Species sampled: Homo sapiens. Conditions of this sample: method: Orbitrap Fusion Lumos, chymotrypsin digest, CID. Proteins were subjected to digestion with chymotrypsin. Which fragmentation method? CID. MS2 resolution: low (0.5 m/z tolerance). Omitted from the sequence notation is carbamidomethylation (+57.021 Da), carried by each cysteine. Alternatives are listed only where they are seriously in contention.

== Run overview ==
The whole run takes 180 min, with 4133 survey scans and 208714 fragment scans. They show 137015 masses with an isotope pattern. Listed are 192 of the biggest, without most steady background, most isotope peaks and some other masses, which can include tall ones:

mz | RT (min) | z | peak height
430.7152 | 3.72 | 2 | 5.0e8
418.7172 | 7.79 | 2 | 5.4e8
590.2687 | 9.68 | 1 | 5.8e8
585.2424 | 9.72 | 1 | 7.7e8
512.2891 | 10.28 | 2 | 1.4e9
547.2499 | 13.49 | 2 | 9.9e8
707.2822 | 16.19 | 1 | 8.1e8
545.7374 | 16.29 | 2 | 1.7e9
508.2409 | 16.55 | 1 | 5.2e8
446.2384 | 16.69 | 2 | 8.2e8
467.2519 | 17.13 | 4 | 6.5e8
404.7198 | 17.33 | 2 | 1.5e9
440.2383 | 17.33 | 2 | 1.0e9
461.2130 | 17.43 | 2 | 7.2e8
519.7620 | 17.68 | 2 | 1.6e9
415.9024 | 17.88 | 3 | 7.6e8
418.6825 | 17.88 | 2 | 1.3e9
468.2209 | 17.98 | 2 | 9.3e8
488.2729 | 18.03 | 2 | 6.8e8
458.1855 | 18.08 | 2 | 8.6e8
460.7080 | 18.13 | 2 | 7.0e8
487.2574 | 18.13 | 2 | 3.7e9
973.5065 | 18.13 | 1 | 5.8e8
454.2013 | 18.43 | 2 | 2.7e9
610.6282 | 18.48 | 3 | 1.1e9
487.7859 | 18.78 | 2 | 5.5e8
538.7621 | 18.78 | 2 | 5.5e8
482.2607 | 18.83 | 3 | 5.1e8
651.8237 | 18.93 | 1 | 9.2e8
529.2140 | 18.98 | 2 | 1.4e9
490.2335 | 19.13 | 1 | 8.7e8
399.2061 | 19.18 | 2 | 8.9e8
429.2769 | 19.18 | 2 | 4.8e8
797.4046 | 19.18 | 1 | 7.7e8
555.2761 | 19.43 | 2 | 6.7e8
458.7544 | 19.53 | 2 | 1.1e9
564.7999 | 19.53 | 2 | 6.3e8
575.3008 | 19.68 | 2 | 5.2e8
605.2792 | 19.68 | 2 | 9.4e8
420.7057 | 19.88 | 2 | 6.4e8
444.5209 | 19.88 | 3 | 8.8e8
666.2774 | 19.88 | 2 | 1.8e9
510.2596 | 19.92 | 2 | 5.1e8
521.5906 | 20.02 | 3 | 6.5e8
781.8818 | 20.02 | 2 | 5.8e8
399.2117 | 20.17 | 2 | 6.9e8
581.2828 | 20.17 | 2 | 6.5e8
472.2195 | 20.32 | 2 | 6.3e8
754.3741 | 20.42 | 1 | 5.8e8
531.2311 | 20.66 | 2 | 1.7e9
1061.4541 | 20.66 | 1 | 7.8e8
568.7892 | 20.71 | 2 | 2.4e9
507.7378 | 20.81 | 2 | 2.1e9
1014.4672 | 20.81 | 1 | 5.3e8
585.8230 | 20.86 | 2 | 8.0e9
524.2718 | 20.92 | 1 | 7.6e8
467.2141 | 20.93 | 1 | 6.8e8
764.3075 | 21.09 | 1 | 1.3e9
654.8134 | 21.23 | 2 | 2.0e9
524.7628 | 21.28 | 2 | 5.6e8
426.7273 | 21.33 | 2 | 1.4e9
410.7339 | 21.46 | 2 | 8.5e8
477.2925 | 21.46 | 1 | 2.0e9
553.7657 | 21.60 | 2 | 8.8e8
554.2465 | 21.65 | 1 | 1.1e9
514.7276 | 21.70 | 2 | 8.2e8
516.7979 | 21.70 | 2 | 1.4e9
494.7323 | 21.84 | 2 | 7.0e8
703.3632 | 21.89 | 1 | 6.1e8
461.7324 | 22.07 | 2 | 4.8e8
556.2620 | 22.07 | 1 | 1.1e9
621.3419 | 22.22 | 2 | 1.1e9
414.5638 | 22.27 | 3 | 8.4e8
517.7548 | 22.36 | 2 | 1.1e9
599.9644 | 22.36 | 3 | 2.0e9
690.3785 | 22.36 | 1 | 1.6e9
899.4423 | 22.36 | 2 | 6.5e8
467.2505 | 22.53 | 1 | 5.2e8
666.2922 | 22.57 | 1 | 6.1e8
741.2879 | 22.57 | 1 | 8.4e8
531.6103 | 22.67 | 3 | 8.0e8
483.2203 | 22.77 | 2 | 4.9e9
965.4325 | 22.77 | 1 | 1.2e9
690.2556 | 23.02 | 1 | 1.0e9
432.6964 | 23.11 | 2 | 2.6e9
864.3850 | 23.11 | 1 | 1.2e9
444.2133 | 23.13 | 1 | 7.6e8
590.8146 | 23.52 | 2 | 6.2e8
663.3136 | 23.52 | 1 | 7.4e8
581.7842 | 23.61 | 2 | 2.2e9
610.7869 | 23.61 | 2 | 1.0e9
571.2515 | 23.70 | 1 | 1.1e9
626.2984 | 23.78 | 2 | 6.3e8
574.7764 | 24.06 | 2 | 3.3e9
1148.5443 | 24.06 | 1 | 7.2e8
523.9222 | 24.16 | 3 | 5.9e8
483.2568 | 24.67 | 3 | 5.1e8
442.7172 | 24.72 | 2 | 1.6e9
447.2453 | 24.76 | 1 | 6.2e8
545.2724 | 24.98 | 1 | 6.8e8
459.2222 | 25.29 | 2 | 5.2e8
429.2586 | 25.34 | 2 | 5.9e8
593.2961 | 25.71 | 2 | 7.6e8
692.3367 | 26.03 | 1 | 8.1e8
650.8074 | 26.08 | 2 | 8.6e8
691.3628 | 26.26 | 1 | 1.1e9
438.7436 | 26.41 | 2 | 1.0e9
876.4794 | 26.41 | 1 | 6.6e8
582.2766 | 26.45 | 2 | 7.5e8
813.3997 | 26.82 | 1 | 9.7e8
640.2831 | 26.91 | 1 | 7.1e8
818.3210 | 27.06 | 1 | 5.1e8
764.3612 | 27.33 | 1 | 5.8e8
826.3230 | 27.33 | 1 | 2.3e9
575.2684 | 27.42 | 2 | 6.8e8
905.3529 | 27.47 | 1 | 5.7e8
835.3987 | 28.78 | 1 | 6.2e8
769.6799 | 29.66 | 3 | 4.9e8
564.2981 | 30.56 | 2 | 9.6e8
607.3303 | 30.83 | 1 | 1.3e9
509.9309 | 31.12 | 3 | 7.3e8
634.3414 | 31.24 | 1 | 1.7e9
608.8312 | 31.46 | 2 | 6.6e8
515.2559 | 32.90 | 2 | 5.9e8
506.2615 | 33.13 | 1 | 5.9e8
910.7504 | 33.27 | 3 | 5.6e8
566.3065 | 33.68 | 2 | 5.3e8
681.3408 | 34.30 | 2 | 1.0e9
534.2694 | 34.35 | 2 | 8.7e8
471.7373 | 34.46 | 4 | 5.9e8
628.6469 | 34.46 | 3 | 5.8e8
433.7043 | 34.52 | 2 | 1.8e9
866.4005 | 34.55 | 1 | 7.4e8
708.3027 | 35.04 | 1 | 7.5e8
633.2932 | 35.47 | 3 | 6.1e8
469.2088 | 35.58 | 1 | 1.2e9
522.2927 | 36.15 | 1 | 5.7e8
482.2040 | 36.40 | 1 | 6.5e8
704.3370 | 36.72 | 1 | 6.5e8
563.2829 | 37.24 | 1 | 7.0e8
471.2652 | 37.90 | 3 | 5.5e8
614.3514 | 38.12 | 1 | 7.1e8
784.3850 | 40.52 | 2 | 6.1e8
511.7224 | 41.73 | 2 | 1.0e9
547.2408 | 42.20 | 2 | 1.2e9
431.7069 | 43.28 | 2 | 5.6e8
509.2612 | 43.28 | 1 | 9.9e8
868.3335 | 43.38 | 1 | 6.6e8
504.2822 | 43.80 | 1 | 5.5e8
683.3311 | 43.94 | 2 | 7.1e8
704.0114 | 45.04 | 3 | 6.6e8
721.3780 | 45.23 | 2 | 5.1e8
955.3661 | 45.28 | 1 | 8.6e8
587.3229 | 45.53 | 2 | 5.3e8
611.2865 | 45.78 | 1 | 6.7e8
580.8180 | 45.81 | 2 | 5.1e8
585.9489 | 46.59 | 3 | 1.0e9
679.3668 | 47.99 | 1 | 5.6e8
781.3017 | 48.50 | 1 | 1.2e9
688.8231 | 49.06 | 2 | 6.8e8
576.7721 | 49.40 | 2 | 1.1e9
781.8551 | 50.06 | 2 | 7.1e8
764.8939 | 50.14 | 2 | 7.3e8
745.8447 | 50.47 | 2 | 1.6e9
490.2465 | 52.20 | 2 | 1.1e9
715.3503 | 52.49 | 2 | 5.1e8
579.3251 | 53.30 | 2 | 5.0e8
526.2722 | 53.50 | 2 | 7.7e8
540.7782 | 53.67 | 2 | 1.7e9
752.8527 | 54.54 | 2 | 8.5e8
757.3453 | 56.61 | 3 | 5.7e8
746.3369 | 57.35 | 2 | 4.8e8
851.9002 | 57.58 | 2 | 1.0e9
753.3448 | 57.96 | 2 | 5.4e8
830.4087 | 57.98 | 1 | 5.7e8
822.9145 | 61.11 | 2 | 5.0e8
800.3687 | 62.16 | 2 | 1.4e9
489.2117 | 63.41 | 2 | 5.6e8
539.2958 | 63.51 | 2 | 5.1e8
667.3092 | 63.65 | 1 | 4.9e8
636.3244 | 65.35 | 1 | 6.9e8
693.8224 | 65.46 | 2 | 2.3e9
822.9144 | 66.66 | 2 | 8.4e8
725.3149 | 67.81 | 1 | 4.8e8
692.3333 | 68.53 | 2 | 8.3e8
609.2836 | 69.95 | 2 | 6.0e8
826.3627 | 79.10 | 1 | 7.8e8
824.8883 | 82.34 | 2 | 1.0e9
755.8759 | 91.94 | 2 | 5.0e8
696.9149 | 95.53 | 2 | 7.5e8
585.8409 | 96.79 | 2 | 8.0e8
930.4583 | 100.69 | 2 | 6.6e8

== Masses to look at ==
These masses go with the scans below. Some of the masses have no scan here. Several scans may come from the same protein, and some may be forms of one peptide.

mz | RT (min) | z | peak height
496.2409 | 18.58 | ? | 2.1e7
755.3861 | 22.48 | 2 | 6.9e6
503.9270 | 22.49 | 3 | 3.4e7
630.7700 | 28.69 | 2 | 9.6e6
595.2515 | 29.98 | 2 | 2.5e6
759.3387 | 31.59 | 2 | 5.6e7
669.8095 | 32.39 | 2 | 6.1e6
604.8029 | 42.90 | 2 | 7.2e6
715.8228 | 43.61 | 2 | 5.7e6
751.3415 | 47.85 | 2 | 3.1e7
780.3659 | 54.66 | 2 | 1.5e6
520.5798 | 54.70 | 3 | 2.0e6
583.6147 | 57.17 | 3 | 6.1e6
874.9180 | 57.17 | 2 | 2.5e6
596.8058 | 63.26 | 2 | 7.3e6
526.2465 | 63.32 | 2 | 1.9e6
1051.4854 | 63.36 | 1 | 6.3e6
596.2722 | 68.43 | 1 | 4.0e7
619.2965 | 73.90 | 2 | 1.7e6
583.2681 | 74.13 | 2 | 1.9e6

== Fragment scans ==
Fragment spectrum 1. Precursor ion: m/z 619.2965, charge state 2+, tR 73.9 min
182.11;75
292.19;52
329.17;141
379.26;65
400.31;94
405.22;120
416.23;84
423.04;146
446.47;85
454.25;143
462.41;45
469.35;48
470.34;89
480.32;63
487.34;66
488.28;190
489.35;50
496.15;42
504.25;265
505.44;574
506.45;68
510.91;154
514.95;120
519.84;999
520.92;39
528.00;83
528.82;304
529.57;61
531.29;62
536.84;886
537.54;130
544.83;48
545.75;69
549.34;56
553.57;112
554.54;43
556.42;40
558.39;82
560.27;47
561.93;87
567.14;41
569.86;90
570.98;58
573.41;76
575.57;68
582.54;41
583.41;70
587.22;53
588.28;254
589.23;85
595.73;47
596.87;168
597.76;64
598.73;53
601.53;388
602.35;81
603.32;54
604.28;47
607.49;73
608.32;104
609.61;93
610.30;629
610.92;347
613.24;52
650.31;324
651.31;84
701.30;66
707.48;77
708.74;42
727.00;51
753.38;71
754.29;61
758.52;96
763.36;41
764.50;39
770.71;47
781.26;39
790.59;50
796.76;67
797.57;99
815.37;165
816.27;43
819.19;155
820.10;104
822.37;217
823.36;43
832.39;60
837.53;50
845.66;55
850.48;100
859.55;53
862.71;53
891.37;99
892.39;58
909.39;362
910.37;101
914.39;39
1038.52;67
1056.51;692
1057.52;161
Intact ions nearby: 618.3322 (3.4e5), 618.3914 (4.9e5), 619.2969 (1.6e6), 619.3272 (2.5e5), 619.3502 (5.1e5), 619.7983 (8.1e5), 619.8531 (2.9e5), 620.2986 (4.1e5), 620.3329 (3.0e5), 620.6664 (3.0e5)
Best hit: HVSVGGLGDSFY [99%]
Source protein: Mannosyl-oligosaccharide 1,2-alpha-mannosidase IA (MAN1A1, P33908) (or a close relative)
What each peak is:
m/z 182.11: y1+
m/z 329.17: y2+
m/z 416.23: y3+
m/z 531.29: y4+
m/z 588.28: y5+
m/z 701.30: y6+
m/z 815.37: y8+
m/z 914.39: y9+
m/z 480.32: b5+
m/z 650.31: b7+
m/z 707.48: b8+
m/z 822.37: b9+
m/z 909.39: b10+
m/z 1056.51: b11+
m/z 528.82: b11++
m/z 405.22: b4-H2O+
m/z 891.37: b10-H2O+
m/z 1038.52: b11-H2O+
m/z 610.30: parent-H2O++
m/z 589.23: y5+ isotope
m/z 651.31: b7+ isotope
m/z 816.27: y8+ isotope
m/z 823.36: b9+ isotope
m/z 892.39: b10-H2O+ isotope
m/z 910.37: b10+ isotope
m/z 1057.52: b11+ isotope

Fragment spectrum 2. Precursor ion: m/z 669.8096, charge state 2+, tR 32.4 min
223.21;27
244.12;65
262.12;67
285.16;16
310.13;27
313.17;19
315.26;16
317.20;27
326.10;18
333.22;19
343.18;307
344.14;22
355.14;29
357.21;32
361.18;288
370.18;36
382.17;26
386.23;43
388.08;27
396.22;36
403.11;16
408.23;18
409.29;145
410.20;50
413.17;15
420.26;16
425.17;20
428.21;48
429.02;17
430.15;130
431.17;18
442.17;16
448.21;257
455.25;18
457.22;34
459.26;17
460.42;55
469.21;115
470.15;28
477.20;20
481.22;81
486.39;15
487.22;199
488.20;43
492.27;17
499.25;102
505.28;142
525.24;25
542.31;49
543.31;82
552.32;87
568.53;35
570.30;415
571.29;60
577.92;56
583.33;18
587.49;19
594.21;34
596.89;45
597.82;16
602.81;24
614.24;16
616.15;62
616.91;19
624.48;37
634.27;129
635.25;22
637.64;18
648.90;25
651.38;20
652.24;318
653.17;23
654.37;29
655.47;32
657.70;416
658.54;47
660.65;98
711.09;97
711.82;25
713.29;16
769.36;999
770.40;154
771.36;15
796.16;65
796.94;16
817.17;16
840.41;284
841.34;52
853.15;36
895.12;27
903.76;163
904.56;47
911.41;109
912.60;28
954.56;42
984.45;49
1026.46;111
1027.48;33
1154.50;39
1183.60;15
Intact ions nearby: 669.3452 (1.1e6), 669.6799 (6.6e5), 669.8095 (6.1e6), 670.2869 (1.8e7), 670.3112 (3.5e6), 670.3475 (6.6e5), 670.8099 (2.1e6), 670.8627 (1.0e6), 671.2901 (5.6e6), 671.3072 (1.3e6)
Best hit: ALGADAAPEGMAQH [99%]
Source protein: Mannosyl-oligosaccharide 1,2-alpha-mannosidase IA (MAN1A1, P33908)
What each peak is:
m/z 355.14: y3+
m/z 543.31: y5+
m/z 769.36: y7+
m/z 840.41: y8+
m/z 911.41: y9+
m/z 1026.46: y10+
m/z 1154.50: y12+
m/z 577.92: y12++
m/z 634.27: y13++
m/z 428.21: b5+
m/z 499.25: b6+
m/z 570.30: b7+
m/z 984.45: b11+
m/z 1183.60: b13+
m/z 469.21: y4-NH3+
m/z 525.24: y5-H2O+
m/z 654.37: y6-H2O+
m/z 481.22: b6-H2O+
m/z 552.32: b7-H2O+
m/z 542.31: a7+
m/z 660.65: parent-H2O++
m/z 429.02: b5+ isotope
m/z 470.15: y4-NH3+ isotope
m/z 571.29: b7+ isotope
m/z 770.40: y7+ isotope
m/z 841.34: y8+ isotope
m/z 912.60: y9+ isotope

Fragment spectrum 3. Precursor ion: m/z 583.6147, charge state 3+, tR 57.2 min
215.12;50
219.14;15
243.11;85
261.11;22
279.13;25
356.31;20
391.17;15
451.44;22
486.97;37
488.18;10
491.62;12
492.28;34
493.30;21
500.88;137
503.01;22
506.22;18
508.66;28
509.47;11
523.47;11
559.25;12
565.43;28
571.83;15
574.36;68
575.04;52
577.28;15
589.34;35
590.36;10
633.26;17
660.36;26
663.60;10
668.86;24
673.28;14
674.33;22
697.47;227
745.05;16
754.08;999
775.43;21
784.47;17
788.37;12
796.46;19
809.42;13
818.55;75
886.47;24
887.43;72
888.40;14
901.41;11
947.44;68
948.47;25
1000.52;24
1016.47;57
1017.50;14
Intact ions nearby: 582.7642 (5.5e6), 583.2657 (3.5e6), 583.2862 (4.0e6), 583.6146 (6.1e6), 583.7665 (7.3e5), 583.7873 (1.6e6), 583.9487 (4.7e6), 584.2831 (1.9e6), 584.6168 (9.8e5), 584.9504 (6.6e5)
Best hit: LELGAEIARTCHESY [99%]
Source protein: Mannosyl-oligosaccharide 1,2-alpha-mannosidase IA (MAN1A1, P33908) (or a close relative)
What each peak is:
m/z 668.86: y11++
m/z 697.47: y12++
m/z 754.08: y13++
m/z 818.55: y14++
m/z 243.11: b2+
m/z 356.31: b3+
m/z 775.43: b14-H2O++
m/z 215.12: a2+

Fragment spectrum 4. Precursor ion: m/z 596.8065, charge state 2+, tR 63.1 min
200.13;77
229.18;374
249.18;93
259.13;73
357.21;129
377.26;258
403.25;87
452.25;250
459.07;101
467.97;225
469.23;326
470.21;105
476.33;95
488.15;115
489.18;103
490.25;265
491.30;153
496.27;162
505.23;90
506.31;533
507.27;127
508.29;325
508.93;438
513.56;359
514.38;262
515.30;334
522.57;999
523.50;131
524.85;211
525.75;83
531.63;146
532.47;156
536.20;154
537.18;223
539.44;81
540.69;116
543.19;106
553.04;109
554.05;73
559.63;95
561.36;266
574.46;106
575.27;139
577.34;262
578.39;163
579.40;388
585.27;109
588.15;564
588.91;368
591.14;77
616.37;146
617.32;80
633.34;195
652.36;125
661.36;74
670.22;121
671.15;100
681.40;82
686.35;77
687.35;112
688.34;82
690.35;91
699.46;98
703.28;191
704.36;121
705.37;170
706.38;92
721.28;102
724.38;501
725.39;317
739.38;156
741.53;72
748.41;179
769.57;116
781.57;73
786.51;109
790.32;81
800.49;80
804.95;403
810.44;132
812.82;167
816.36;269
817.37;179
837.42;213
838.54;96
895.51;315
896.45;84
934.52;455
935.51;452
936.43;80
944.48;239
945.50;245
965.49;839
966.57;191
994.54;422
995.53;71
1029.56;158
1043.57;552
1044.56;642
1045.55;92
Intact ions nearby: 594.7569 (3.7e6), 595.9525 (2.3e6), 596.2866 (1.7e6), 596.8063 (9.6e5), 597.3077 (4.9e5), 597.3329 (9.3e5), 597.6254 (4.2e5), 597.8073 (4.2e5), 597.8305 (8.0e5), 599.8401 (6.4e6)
Best hit: SGNPIFAEKVM [99%]
Source protein: Mannosyl-oligosaccharide 1,2-alpha-mannosidase IA (MAN1A1, P33908)
What each peak is:
m/z 249.18: y2+
m/z 377.26: y3+
m/z 506.31: y4+
m/z 577.34: y5+
m/z 724.38: y6+
m/z 837.42: y7+
m/z 934.52: y8+
m/z 467.97: y8++
m/z 524.85: y9++
m/z 259.13: b3+
m/z 469.23: b5+
m/z 616.37: b6+
m/z 687.35: b7+
m/z 816.36: b8+
m/z 944.48: b9+
m/z 1043.57: b10+
m/z 452.25: b5-NH3+
m/z 588.15: parent-H2O++
m/z 470.21: b5+ isotope
m/z 507.27: y4+ isotope
m/z 817.37: b8+ isotope
m/z 838.54: y7+ isotope

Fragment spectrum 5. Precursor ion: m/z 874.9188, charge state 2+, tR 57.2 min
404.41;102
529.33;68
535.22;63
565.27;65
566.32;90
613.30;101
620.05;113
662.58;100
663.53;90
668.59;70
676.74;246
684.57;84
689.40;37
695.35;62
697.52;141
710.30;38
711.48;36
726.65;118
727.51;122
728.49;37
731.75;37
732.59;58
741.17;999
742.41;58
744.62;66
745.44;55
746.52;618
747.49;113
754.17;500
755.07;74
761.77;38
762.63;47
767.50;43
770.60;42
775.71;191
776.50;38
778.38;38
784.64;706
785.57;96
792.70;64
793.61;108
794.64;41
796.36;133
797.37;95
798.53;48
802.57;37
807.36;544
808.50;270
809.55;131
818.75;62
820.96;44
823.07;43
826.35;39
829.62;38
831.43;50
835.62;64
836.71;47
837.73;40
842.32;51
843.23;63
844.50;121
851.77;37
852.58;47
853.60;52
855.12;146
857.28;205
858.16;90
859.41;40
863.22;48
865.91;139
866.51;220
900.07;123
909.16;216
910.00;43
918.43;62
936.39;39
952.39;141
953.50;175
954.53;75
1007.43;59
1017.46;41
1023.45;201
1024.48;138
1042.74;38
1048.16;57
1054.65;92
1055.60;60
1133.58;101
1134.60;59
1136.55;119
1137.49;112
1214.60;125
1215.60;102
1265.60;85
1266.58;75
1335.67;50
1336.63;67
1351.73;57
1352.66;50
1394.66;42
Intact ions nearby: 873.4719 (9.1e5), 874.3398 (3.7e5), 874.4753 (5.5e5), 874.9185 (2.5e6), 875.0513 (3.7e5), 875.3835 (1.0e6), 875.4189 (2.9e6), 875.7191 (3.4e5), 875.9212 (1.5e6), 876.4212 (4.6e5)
Best hit: LELGAEIARTCHESY [99%]
Source protein: Mannosyl-oligosaccharide 1,2-alpha-mannosidase IA (MAN1A1, P33908) (or a close relative)
What each peak is:
m/z 535.22: y4+
m/z 695.35: y5+
m/z 796.36: y6+
m/z 952.39: y7+
m/z 1023.45: y8+
m/z 1136.55: y9+
m/z 1265.60: y10+
m/z 1336.63: y11+
m/z 697.52: y12++
m/z 754.17: y13++
m/z 613.30: b6+
m/z 953.50: b9+
m/z 1054.65: b10+
m/z 1214.60: b11+
m/z 1351.73: b12+
m/z 741.17: b13++
m/z 784.64: b14++
m/z 778.38: y6-H2O+
m/z 865.91: parent-H2O++
m/z 954.53: b9+ isotope
m/z 1024.48: y8+ isotope
m/z 1055.60: b10+ isotope
m/z 1215.60: b11+ isotope
m/z 1266.58: y10+ isotope
m/z 1352.66: b12+ isotope

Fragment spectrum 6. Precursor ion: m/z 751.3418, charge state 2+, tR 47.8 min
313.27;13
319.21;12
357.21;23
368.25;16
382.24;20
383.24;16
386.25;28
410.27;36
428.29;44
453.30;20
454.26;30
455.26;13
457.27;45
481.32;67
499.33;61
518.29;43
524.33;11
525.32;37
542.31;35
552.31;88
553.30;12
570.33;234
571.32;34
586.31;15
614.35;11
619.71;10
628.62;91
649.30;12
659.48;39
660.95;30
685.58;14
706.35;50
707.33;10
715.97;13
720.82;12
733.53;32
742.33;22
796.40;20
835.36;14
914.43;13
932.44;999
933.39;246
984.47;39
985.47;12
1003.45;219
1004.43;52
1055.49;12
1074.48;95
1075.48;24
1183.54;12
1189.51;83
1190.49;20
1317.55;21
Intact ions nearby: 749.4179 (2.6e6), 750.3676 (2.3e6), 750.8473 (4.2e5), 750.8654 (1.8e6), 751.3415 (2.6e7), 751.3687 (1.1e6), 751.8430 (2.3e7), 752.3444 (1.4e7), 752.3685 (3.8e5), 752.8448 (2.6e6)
Against scan 2, this peptide measures about 163.06 Da heavier. Recurring here: that scan's b5+, b6+, b7+, b11+ and b13+. Moved by the same mass: that scan's y3+ to 518.29 (y4+ here), y5+ to 706.35 (y6+ here), y7+ to 932.44 (y8+ here), y8+ to 1003.45 (y9+ here), y9+ to 1074.48 (y10+ here).
Best hit: ALGADAAPEGMAQHY [99%]
Source protein: Mannosyl-oligosaccharide 1,2-alpha-mannosidase IA (MAN1A1, P33908)
What each peak is:
m/z 319.21: y2+
m/z 518.29: y4+
m/z 706.35: y6+
m/z 932.44: y8+
m/z 1003.45: y9+
m/z 1074.48: y10+
m/z 1189.51: y11+
m/z 1317.55: y13+
m/z 659.48: y13++
m/z 428.29: b5+
m/z 499.33: b6+
m/z 570.33: b7+
m/z 796.40: b9+
m/z 984.47: b11+
m/z 1055.49: b12+
m/z 1183.54: b13+
m/z 660.95: b14++
m/z 410.27: b5-H2O+
m/z 481.32: b6-H2O+
m/z 552.31: b7-H2O+
m/z 542.31: a7+
m/z 742.33: parent-H2O++
m/z 553.30: b7-H2O+ isotope
m/z 571.32: b7+ isotope
m/z 707.33: y6+ isotope
m/z 933.39: y8+ isotope
m/z 1004.43: y9+ isotope
m/z 1075.48: y10+ isotope
m/z 1190.49: y11+ isotope

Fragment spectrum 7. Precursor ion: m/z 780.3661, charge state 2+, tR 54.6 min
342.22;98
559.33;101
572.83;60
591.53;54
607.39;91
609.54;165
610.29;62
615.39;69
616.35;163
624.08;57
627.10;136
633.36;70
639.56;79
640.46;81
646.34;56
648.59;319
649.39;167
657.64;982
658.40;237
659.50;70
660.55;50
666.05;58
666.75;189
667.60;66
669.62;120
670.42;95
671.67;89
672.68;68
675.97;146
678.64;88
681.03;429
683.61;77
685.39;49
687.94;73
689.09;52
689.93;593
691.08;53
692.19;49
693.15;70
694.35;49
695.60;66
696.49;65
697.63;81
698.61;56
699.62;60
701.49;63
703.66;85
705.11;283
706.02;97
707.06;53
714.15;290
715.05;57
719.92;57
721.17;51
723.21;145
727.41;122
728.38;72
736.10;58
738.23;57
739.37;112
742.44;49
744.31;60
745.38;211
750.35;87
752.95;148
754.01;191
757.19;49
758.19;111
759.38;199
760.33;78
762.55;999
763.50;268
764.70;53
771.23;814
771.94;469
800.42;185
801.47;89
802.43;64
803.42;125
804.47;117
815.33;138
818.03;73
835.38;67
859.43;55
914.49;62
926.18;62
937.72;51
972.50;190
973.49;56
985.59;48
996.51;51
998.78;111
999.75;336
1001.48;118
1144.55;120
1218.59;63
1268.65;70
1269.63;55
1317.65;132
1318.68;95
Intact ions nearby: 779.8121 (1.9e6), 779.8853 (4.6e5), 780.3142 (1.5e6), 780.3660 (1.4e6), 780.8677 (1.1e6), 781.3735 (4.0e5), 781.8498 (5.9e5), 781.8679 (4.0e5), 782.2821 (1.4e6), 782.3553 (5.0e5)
Against scan 1, the neutral mass is about 322.14 Da heavier. Recurring here: scan 1's y6+, y8+ and y9+. Shifted by that mass, divided by the ion's charge: that scan's b7+ to 972.50 (b10+ here), b9+ to 1144.55 (b12+ here), b11++ to 689.93 (b14++ here).
Best hit: GQHHVSVGGLGDSFY [99%]
Source protein: Mannosyl-oligosaccharide 1,2-alpha-mannosidase IA (MAN1A1, P33908)
What each peak is:
m/z 701.49: y6+
m/z 758.19: y7+
m/z 815.33: y8+
m/z 914.49: y9+
m/z 1001.48: y10+
m/z 559.33: b5+
m/z 646.34: b6+
m/z 745.38: b7+
m/z 859.43: b9+
m/z 972.50: b10+
m/z 1144.55: b12+
m/z 689.93: b14++
m/z 727.41: b7-H2O+
m/z 771.23: parent-H2O++
m/z 973.49: b10+ isotope

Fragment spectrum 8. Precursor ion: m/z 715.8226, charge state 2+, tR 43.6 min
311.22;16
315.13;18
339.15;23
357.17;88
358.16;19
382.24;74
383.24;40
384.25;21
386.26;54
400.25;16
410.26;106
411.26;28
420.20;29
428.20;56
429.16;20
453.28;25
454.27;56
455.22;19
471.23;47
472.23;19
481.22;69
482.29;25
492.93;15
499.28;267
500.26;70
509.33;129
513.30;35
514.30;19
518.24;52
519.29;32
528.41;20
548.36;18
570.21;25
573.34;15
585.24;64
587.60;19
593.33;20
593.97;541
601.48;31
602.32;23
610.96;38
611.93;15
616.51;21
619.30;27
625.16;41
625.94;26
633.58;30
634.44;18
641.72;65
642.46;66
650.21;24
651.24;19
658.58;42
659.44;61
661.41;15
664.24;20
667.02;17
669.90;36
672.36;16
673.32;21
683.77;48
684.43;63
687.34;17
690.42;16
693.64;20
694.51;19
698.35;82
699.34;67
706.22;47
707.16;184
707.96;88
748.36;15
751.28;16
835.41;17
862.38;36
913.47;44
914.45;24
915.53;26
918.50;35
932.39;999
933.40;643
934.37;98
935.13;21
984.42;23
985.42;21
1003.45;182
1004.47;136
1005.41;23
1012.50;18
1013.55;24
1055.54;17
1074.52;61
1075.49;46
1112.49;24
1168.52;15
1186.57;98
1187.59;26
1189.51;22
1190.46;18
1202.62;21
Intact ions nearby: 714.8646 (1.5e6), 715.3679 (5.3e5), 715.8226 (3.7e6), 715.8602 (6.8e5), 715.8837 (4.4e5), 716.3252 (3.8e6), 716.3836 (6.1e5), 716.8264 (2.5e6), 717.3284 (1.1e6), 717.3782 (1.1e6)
Against scan 6, this peptide measures about 71.04 Da lighter. Recurring here: that scan's y4+, y6+, y8+, y9+, y10+ and y11+. Shifted by that mass: scan 6's b5+ to 357.17 (b4+ here), b6+ to 428.20 (b5+ here), b7+ to 499.28 (b6+ here), b11+ to 913.47 (b10+ here), b12+ to 984.42 (b11+ here).
Best hit: LGADAAPEGMAQHY [99%]
Source protein: Mannosyl-oligosaccharide 1,2-alpha-mannosidase IA (MAN1A1, P33908)
What each peak is:
m/z 518.24: y4+
m/z 706.22: y6+
m/z 932.39: y8+
m/z 1003.45: y9+
m/z 1074.52: y10+
m/z 1189.51: y11+
m/z 357.17: b4+
m/z 428.20: b5+
m/z 499.28: b6+
m/z 913.47: b10+
m/z 984.42: b11+
m/z 1112.49: b12+
m/z 339.15: b4-H2O+
m/z 410.26: b5-H2O+
m/z 481.22: b6-H2O+
m/z 471.23: a6+
m/z 707.16: parent-H2O++
m/z 358.16: b4+ isotope
m/z 411.26: b5-H2O+ isotope
m/z 482.29: b6-H2O+ isotope
m/z 933.40: y8+ isotope
m/z 1004.47: y9+ isotope
m/z 1075.49: y10+ isotope
m/z 1190.46: y11+ isotope

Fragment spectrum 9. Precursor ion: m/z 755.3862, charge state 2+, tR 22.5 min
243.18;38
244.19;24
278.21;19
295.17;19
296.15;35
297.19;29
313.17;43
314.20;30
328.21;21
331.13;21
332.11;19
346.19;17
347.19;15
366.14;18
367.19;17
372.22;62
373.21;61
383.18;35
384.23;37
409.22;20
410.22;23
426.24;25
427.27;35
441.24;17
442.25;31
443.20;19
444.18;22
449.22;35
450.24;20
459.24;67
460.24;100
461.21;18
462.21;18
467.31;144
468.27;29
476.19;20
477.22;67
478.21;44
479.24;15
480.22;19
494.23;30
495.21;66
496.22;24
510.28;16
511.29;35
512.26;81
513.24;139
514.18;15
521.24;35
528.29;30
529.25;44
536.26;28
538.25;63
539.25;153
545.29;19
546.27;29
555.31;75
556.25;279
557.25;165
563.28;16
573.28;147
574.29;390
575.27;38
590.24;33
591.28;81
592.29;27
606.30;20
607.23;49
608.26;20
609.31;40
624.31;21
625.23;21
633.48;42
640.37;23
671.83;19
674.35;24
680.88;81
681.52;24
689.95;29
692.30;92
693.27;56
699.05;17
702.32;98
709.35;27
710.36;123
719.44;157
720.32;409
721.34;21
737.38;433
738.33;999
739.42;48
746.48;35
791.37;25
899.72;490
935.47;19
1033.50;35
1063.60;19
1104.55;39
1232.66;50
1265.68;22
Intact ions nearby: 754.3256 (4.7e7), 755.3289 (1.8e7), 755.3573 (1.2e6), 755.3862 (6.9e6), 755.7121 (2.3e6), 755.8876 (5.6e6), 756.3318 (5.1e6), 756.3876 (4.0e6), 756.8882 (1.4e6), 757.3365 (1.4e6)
Best hit: LMSDKTDLEAKKM [90%]
Source protein: Mannosyl-oligosaccharide 1,2-alpha-mannosidase IA (MAN1A1, P33908)
What each peak is:
m/z 477.22: y4+
m/z 606.30: y5+
m/z 719.44: y6+
m/z 1265.68: y11+
m/z 791.37: b7+
m/z 1033.50: b9+
m/z 1104.55: b10+
m/z 1232.66: b11+
m/z 680.88: b12++
m/z 460.24: y4-NH3+
m/z 702.32: y6-NH3+
m/z 461.21: y4-NH3+ isotope

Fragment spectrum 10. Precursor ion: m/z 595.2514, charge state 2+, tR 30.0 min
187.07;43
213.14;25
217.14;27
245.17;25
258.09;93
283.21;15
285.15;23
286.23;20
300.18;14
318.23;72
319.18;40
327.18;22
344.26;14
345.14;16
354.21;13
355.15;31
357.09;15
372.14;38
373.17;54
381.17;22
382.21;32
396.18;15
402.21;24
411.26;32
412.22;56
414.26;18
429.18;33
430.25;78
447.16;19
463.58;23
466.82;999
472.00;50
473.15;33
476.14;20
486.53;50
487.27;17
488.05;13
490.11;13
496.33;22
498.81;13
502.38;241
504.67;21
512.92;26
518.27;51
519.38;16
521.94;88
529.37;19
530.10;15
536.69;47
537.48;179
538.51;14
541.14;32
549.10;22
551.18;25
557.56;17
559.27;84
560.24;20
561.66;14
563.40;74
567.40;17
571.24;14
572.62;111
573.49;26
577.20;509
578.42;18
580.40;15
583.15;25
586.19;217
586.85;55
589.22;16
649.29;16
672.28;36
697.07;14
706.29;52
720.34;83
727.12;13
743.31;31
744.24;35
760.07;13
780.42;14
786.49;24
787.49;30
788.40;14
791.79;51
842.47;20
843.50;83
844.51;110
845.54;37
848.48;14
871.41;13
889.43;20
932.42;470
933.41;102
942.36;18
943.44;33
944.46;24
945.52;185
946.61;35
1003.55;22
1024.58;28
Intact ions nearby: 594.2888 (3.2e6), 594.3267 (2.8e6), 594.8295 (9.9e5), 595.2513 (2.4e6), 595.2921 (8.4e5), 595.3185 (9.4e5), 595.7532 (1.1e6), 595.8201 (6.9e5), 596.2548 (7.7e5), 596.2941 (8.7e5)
Against scan 8, the neutral mass is about 241.14 Da lighter. Shared peaks include scan 8's y4+, y6+, y8+ and y9+. Shifted by that mass: that scan's b5+ to 187.07 (b2+ here), b6+ to 258.09 (b3+ here), b10+ to 672.28 (b7+ here), b11+ to 743.31 (b8+ here).
Best hit: DAAPEGMAQHY [99%]
Source protein: Mannosyl-oligosaccharide 1,2-alpha-mannosidase IA (MAN1A1, P33908)
What each peak is:
m/z 518.27: y4+
m/z 706.29: y6+
m/z 932.42: y8+
m/z 466.82: y8++
m/z 1003.55: y9+
m/z 502.38: y9++
m/z 187.07: b2+
m/z 258.09: b3+
m/z 355.15: b4+
m/z 541.14: b6+
m/z 672.28: b7+
m/z 743.31: b8+
m/z 429.18: y3-H2O+
m/z 430.25: y3-NH3+
m/z 327.18: a4+
m/z 586.19: parent-H2O++
m/z 519.38: y4+ isotope
m/z 933.41: y8+ isotope

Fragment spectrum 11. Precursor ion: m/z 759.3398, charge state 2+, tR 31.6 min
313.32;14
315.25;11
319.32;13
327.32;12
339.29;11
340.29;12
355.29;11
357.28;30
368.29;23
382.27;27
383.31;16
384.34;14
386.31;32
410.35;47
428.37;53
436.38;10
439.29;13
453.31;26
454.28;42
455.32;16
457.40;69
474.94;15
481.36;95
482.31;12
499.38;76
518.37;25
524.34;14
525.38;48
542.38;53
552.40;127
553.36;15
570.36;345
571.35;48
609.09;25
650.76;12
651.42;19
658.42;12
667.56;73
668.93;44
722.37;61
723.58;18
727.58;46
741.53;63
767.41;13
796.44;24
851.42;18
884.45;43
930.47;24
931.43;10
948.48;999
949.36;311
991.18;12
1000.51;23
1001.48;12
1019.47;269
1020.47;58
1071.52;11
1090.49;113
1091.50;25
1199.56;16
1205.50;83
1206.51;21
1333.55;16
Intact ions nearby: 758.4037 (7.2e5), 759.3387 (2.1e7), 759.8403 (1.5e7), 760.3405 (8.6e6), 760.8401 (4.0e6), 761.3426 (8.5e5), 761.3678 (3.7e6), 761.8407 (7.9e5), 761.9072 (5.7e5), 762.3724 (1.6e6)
Compared with scan 6, this peptide measures about 16.00 Da heavier. The peaks in common include scan 6's b5+, b6+, b7+, b9+ and y4+. Moved by the same mass, divided by the ion's charge: scan 6's b11+ to 1000.51, b12+ to 1071.52, b13+ to 1199.56, b14++ to 668.93, y6+ to 722.37.
Best hit: ALGADAAPEGM[Oxidation]AQHY [99%]
Source protein: Mannosyl-oligosaccharide 1,2-alpha-mannosidase IA (MAN1A1, P33908)
What each peak is:
m/z 518.37: y4+
m/z 722.37: y6+
m/z 948.48: y8+
m/z 1019.47: y9+
m/z 1090.49: y10+
m/z 1205.50: y11+
m/z 428.37: b5+
m/z 499.38: b6+
m/z 570.36: b7+
m/z 796.44: b9+
m/z 1000.51: b11+
m/z 1071.52: b12+
m/z 1199.56: b13+
m/z 668.93: b14++
m/z 930.47: y8-H2O+
m/z 410.35: b5-H2O+
m/z 481.36: b6-H2O+
m/z 552.40: b7-H2O+
m/z 542.38: a7+
m/z 482.31: b6-H2O+ isotope
m/z 553.36: b7-H2O+ isotope
m/z 571.35: b7+ isotope
m/z 949.36: y8+ isotope
m/z 1020.47: y9+ isotope
m/z 1091.50: y10+ isotope
m/z 1206.51: y11+ isotope

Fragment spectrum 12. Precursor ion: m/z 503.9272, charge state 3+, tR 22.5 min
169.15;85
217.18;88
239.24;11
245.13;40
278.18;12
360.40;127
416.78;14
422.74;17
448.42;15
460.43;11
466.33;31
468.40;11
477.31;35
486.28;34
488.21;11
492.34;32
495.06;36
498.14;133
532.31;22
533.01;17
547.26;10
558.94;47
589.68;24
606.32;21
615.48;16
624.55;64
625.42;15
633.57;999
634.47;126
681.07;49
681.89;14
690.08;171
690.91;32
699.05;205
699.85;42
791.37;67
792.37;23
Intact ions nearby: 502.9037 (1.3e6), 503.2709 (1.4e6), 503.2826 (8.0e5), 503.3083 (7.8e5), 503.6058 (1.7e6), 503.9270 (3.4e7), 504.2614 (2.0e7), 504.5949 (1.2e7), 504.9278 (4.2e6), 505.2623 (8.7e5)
Same neutral mass as scan 9, at another charge and at about the same time. Shared peaks include that scan's b7+, b12++, y4+ and y5+.
Best hit: LMSDKTDLEAKKM [99%]
Source protein: Mannosyl-oligosaccharide 1,2-alpha-mannosidase IA (MAN1A1, P33908)
What each peak is:
m/z 477.31: y4+
m/z 606.32: y5+
m/z 360.40: y6++
m/z 532.31: y9++
m/z 589.68: y10++
m/z 633.57: y11++
m/z 699.05: y12++
m/z 466.33: y12+++
m/z 245.13: b2+
m/z 791.37: b7+
m/z 681.07: b12++
m/z 690.08: y12-H2O++
m/z 217.18: a2+
m/z 498.14: parent-H2O+++
m/z 792.37: b7+ isotope

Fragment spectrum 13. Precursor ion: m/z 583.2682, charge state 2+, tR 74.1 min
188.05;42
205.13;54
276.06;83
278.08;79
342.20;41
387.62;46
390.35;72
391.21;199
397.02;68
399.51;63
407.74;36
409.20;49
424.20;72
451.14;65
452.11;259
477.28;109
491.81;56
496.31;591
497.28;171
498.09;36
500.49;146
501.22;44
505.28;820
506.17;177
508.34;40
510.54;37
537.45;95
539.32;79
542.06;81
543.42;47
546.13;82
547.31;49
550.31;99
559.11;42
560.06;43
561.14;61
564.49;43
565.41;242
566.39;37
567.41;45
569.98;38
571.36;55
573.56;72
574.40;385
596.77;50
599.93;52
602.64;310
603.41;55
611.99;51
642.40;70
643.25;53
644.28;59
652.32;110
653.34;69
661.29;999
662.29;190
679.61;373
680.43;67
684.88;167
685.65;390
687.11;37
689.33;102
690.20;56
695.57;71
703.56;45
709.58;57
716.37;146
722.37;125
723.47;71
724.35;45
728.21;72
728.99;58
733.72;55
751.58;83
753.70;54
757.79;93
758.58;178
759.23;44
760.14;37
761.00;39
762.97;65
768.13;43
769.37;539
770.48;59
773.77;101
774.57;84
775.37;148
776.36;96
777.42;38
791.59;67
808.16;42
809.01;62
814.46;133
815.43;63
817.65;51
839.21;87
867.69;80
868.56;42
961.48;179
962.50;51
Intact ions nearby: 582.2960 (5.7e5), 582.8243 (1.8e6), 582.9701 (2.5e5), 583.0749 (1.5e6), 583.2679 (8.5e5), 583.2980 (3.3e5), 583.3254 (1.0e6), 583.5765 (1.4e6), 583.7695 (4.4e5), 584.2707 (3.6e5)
Best hit: NYLNPSSGQW [99%]
Source protein: Mannosyl-oligosaccharide 1,2-alpha-mannosidase IA (MAN1A1, P33908)
What each peak is:
m/z 205.13: y1+
m/z 390.35: y3+
m/z 477.28: y4+
m/z 661.29: y6+
m/z 775.37: y7+
m/z 278.08: b2+
m/z 391.21: b3+
m/z 505.28: b4+
m/z 689.33: b6+
m/z 961.48: b9+
m/z 644.28: y6-NH3+
m/z 574.40: parent-H2O++
m/z 506.17: b4+ isotope
m/z 662.29: y6+ isotope
m/z 690.20: b6+ isotope
m/z 962.50: b9+ isotope

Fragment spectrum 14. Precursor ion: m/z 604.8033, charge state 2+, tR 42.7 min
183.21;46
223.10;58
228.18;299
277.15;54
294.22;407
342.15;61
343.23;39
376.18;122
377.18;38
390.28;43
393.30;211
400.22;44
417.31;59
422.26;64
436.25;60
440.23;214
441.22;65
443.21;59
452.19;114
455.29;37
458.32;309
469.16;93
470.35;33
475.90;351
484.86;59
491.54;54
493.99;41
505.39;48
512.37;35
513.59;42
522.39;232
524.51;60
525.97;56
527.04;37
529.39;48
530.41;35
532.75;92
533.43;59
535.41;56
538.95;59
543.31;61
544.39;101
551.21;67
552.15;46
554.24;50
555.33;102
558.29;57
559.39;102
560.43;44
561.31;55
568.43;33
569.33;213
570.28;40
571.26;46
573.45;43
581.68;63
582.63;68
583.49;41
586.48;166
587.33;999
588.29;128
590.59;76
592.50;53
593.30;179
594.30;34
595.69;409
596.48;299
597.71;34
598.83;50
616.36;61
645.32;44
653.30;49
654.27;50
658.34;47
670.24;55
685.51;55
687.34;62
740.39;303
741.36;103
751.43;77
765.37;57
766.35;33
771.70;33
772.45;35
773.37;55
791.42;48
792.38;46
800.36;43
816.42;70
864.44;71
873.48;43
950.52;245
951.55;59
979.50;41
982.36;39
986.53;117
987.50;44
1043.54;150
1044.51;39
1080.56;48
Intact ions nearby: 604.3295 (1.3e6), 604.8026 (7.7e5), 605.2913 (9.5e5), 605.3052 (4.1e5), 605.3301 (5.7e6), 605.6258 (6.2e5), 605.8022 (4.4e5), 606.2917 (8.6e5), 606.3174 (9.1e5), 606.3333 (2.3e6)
Against scan 4, the neutral mass is about 15.99 Da heavier. Recurring here: that scan's b5+, b6+, b7+, b8+ and b10+. Moved by the same mass, divided by the ion's charge: that scan's y3+ to 393.30, y5+ to 593.30, y6+ to 740.39, y8+ to 950.52, y8++ to 475.90.
Best hit: SGNPIFAEKVM[Oxidation] [98%]
Source protein: Mannosyl-oligosaccharide 1,2-alpha-mannosidase IA (MAN1A1, P33908)
What each peak is:
m/z 393.30: y3+
m/z 593.30: y5+
m/z 740.39: y6+
m/z 950.52: y8+
m/z 475.90: y8++
m/z 532.75: y9++
m/z 469.16: b5+
m/z 616.36: b6+
m/z 687.34: b7+
m/z 816.42: b8+
m/z 1043.54: b10+
m/z 376.18: y3-NH3+
m/z 452.19: b5-NH3+
m/z 522.39: y4+ or b10++
m/z 595.69: parent-H2O++
m/z 377.18: y3-NH3+ isotope
m/z 470.35: b5+ isotope
m/z 594.30: y5+ isotope
m/z 741.36: y6+ isotope
m/z 951.55: y8+ isotope
m/z 1044.51: b10+ isotope

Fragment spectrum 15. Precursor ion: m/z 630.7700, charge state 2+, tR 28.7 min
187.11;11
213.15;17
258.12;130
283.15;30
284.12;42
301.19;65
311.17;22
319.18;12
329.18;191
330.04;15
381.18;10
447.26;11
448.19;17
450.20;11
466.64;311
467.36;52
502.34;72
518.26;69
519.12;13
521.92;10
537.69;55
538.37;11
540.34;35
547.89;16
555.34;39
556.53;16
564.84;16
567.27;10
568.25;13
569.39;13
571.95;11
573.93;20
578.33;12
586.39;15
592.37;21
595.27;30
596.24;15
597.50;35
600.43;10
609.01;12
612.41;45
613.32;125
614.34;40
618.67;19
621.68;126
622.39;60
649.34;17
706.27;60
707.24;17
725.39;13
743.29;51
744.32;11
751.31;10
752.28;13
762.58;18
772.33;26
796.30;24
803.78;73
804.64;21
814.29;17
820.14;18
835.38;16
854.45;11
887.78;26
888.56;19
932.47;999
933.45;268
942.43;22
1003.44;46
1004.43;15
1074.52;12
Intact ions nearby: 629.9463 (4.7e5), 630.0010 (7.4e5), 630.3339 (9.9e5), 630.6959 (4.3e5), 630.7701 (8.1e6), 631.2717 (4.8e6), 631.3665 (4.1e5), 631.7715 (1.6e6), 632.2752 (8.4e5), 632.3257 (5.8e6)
Relative to scan 10, the neutral mass is about 71.04 Da heavier. The peaks in common include scan 10's y4+, y6+, y8+, y8++, y9+ and y9++. Moved by the same mass: scan 10's b2+ to 258.12 (b3+ here), b3+ to 329.18 (b4+ here), b6+ to 612.41 (b7+ here), b7+ to 743.29 (b8+ here).
Best hit: ADAAPEGMAQHY [99%]
Source protein: Mannosyl-oligosaccharide 1,2-alpha-mannosidase IA (MAN1A1, P33908)
What each peak is:
m/z 518.26: y4+
m/z 706.27: y6+
m/z 932.47: y8+
m/z 466.64: y8++
m/z 1003.44: y9+
m/z 502.34: y9++
m/z 537.69: y10++
m/z 258.12: b3+
m/z 329.18: b4+
m/z 555.34: b6+
m/z 612.41: b7+
m/z 743.29: b8+
m/z 942.43: b10+
m/z 311.17: b4-H2O+
m/z 796.30: b9-H2O+
m/z 621.68: parent-H2O++
m/z 519.12: y4+ isotope
m/z 556.53: b6+ isotope
m/z 707.24: y6+ isotope
m/z 744.32: b8+ isotope
m/z 933.45: y8+ isotope
m/z 1004.43: y9+ isotope

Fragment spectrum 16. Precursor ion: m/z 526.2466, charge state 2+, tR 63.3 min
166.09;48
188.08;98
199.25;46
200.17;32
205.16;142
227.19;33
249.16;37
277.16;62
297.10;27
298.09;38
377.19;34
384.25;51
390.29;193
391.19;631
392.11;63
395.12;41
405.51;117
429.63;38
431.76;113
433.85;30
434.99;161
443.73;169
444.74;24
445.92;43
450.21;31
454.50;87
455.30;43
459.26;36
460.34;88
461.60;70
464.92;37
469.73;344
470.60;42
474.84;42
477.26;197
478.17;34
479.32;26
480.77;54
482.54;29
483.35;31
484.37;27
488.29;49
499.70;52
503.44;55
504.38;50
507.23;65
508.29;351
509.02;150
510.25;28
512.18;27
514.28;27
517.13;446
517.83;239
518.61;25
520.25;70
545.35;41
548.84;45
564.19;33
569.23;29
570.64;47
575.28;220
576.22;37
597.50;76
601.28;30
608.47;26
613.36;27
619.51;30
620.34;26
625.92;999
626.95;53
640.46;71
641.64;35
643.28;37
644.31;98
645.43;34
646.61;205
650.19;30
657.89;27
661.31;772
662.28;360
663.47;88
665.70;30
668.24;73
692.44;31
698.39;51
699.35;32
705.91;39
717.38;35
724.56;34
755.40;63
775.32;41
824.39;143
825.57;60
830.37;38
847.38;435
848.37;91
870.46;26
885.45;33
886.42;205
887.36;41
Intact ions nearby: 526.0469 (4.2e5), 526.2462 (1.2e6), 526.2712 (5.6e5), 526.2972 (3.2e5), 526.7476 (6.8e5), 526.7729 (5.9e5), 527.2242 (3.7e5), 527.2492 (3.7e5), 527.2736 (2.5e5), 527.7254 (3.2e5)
Compared with scan 13, this peptide measures about 114.04 Da lighter. Shared peaks include scan 13's y1+, y3+, y4+, y6+ and y7+. Shifted by that mass: that scan's b3+ to 277.16 (b2+ here), b4+ to 391.19 (b3+ here), b6+ to 575.28 (b5+ here), b9+ to 847.38 (b8+ here).
Best hit: YLNPSSGQW [99%]
Source protein: Mannosyl-oligosaccharide 1,2-alpha-mannosidase IA (MAN1A1, P33908)
What each peak is:
m/z 205.16: y1+
m/z 390.29: y3+
m/z 477.26: y4+
m/z 564.19: y5+
m/z 661.31: y6+
m/z 775.32: y7+
m/z 277.16: b2+
m/z 391.19: b3+
m/z 488.29: b4+
m/z 575.28: b5+
m/z 847.38: b8+
m/z 188.08: y1-NH3+
m/z 643.28: y6-H2O+
m/z 870.46: y8-H2O+
m/z 830.37: b8-NH3+
m/z 249.16: a2+
m/z 644.31: b6-H2O+ or y6-NH3+
m/z 517.13: parent-H2O++
m/z 392.11: b3+ isotope
m/z 478.17: y4+ isotope
m/z 576.22: b5+ isotope
m/z 848.37: b8+ isotope

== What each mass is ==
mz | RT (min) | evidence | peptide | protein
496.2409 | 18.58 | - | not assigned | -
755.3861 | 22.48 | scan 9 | LMSDKTDLEAKKM | MAN1A1
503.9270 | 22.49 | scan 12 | LMSDKTDLEAKKM | MAN1A1
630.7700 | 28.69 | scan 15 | ADAAPEGMAQHY | MAN1A1
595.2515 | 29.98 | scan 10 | DAAPEGMAQHY | MAN1A1
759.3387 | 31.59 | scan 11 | ALGADAAPEGM[Oxidation]AQHY | MAN1A1
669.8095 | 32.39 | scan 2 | ALGADAAPEGMAQH | MAN1A1
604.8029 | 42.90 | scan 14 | SGNPIFAEKVM[Oxidation] | MAN1A1
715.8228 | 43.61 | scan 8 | LGADAAPEGMAQHY | MAN1A1
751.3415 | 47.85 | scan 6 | ALGADAAPEGMAQHY | MAN1A1
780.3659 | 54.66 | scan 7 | GQHHVSVGGLGDSFY | MAN1A1
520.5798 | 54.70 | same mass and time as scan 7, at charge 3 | GQHHVSVGGLGDSFY | MAN1A1
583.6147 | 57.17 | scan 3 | LELGAEIARTCHESY | MAN1A1 (or a close relative)
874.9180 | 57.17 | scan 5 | LELGAEIARTCHESY | MAN1A1 (or a close relative)
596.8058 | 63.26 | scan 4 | SGNPIFAEKVM | MAN1A1
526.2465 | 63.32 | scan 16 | YLNPSSGQW | MAN1A1
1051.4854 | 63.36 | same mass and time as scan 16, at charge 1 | YLNPSSGQW | MAN1A1
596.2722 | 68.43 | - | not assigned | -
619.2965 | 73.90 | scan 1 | HVSVGGLGDSFY | MAN1A1 (or a close relative)
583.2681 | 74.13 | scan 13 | NYLNPSSGQW | MAN1A1

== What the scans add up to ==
- Scans 1, 2, 3, 4, 5, 6, 7, 8, 9, 10, 11, 12, 13, 14, 15 and 16: 12 peptides of Mannosyl-oligosaccharide 1,2-alpha-mannosidase IA (MAN1A1, P33908). These scans cover residues 364-374, 392-416, 424-436 and 483-512 of its 653 residues. 2 of the peptides could also come from a close relative.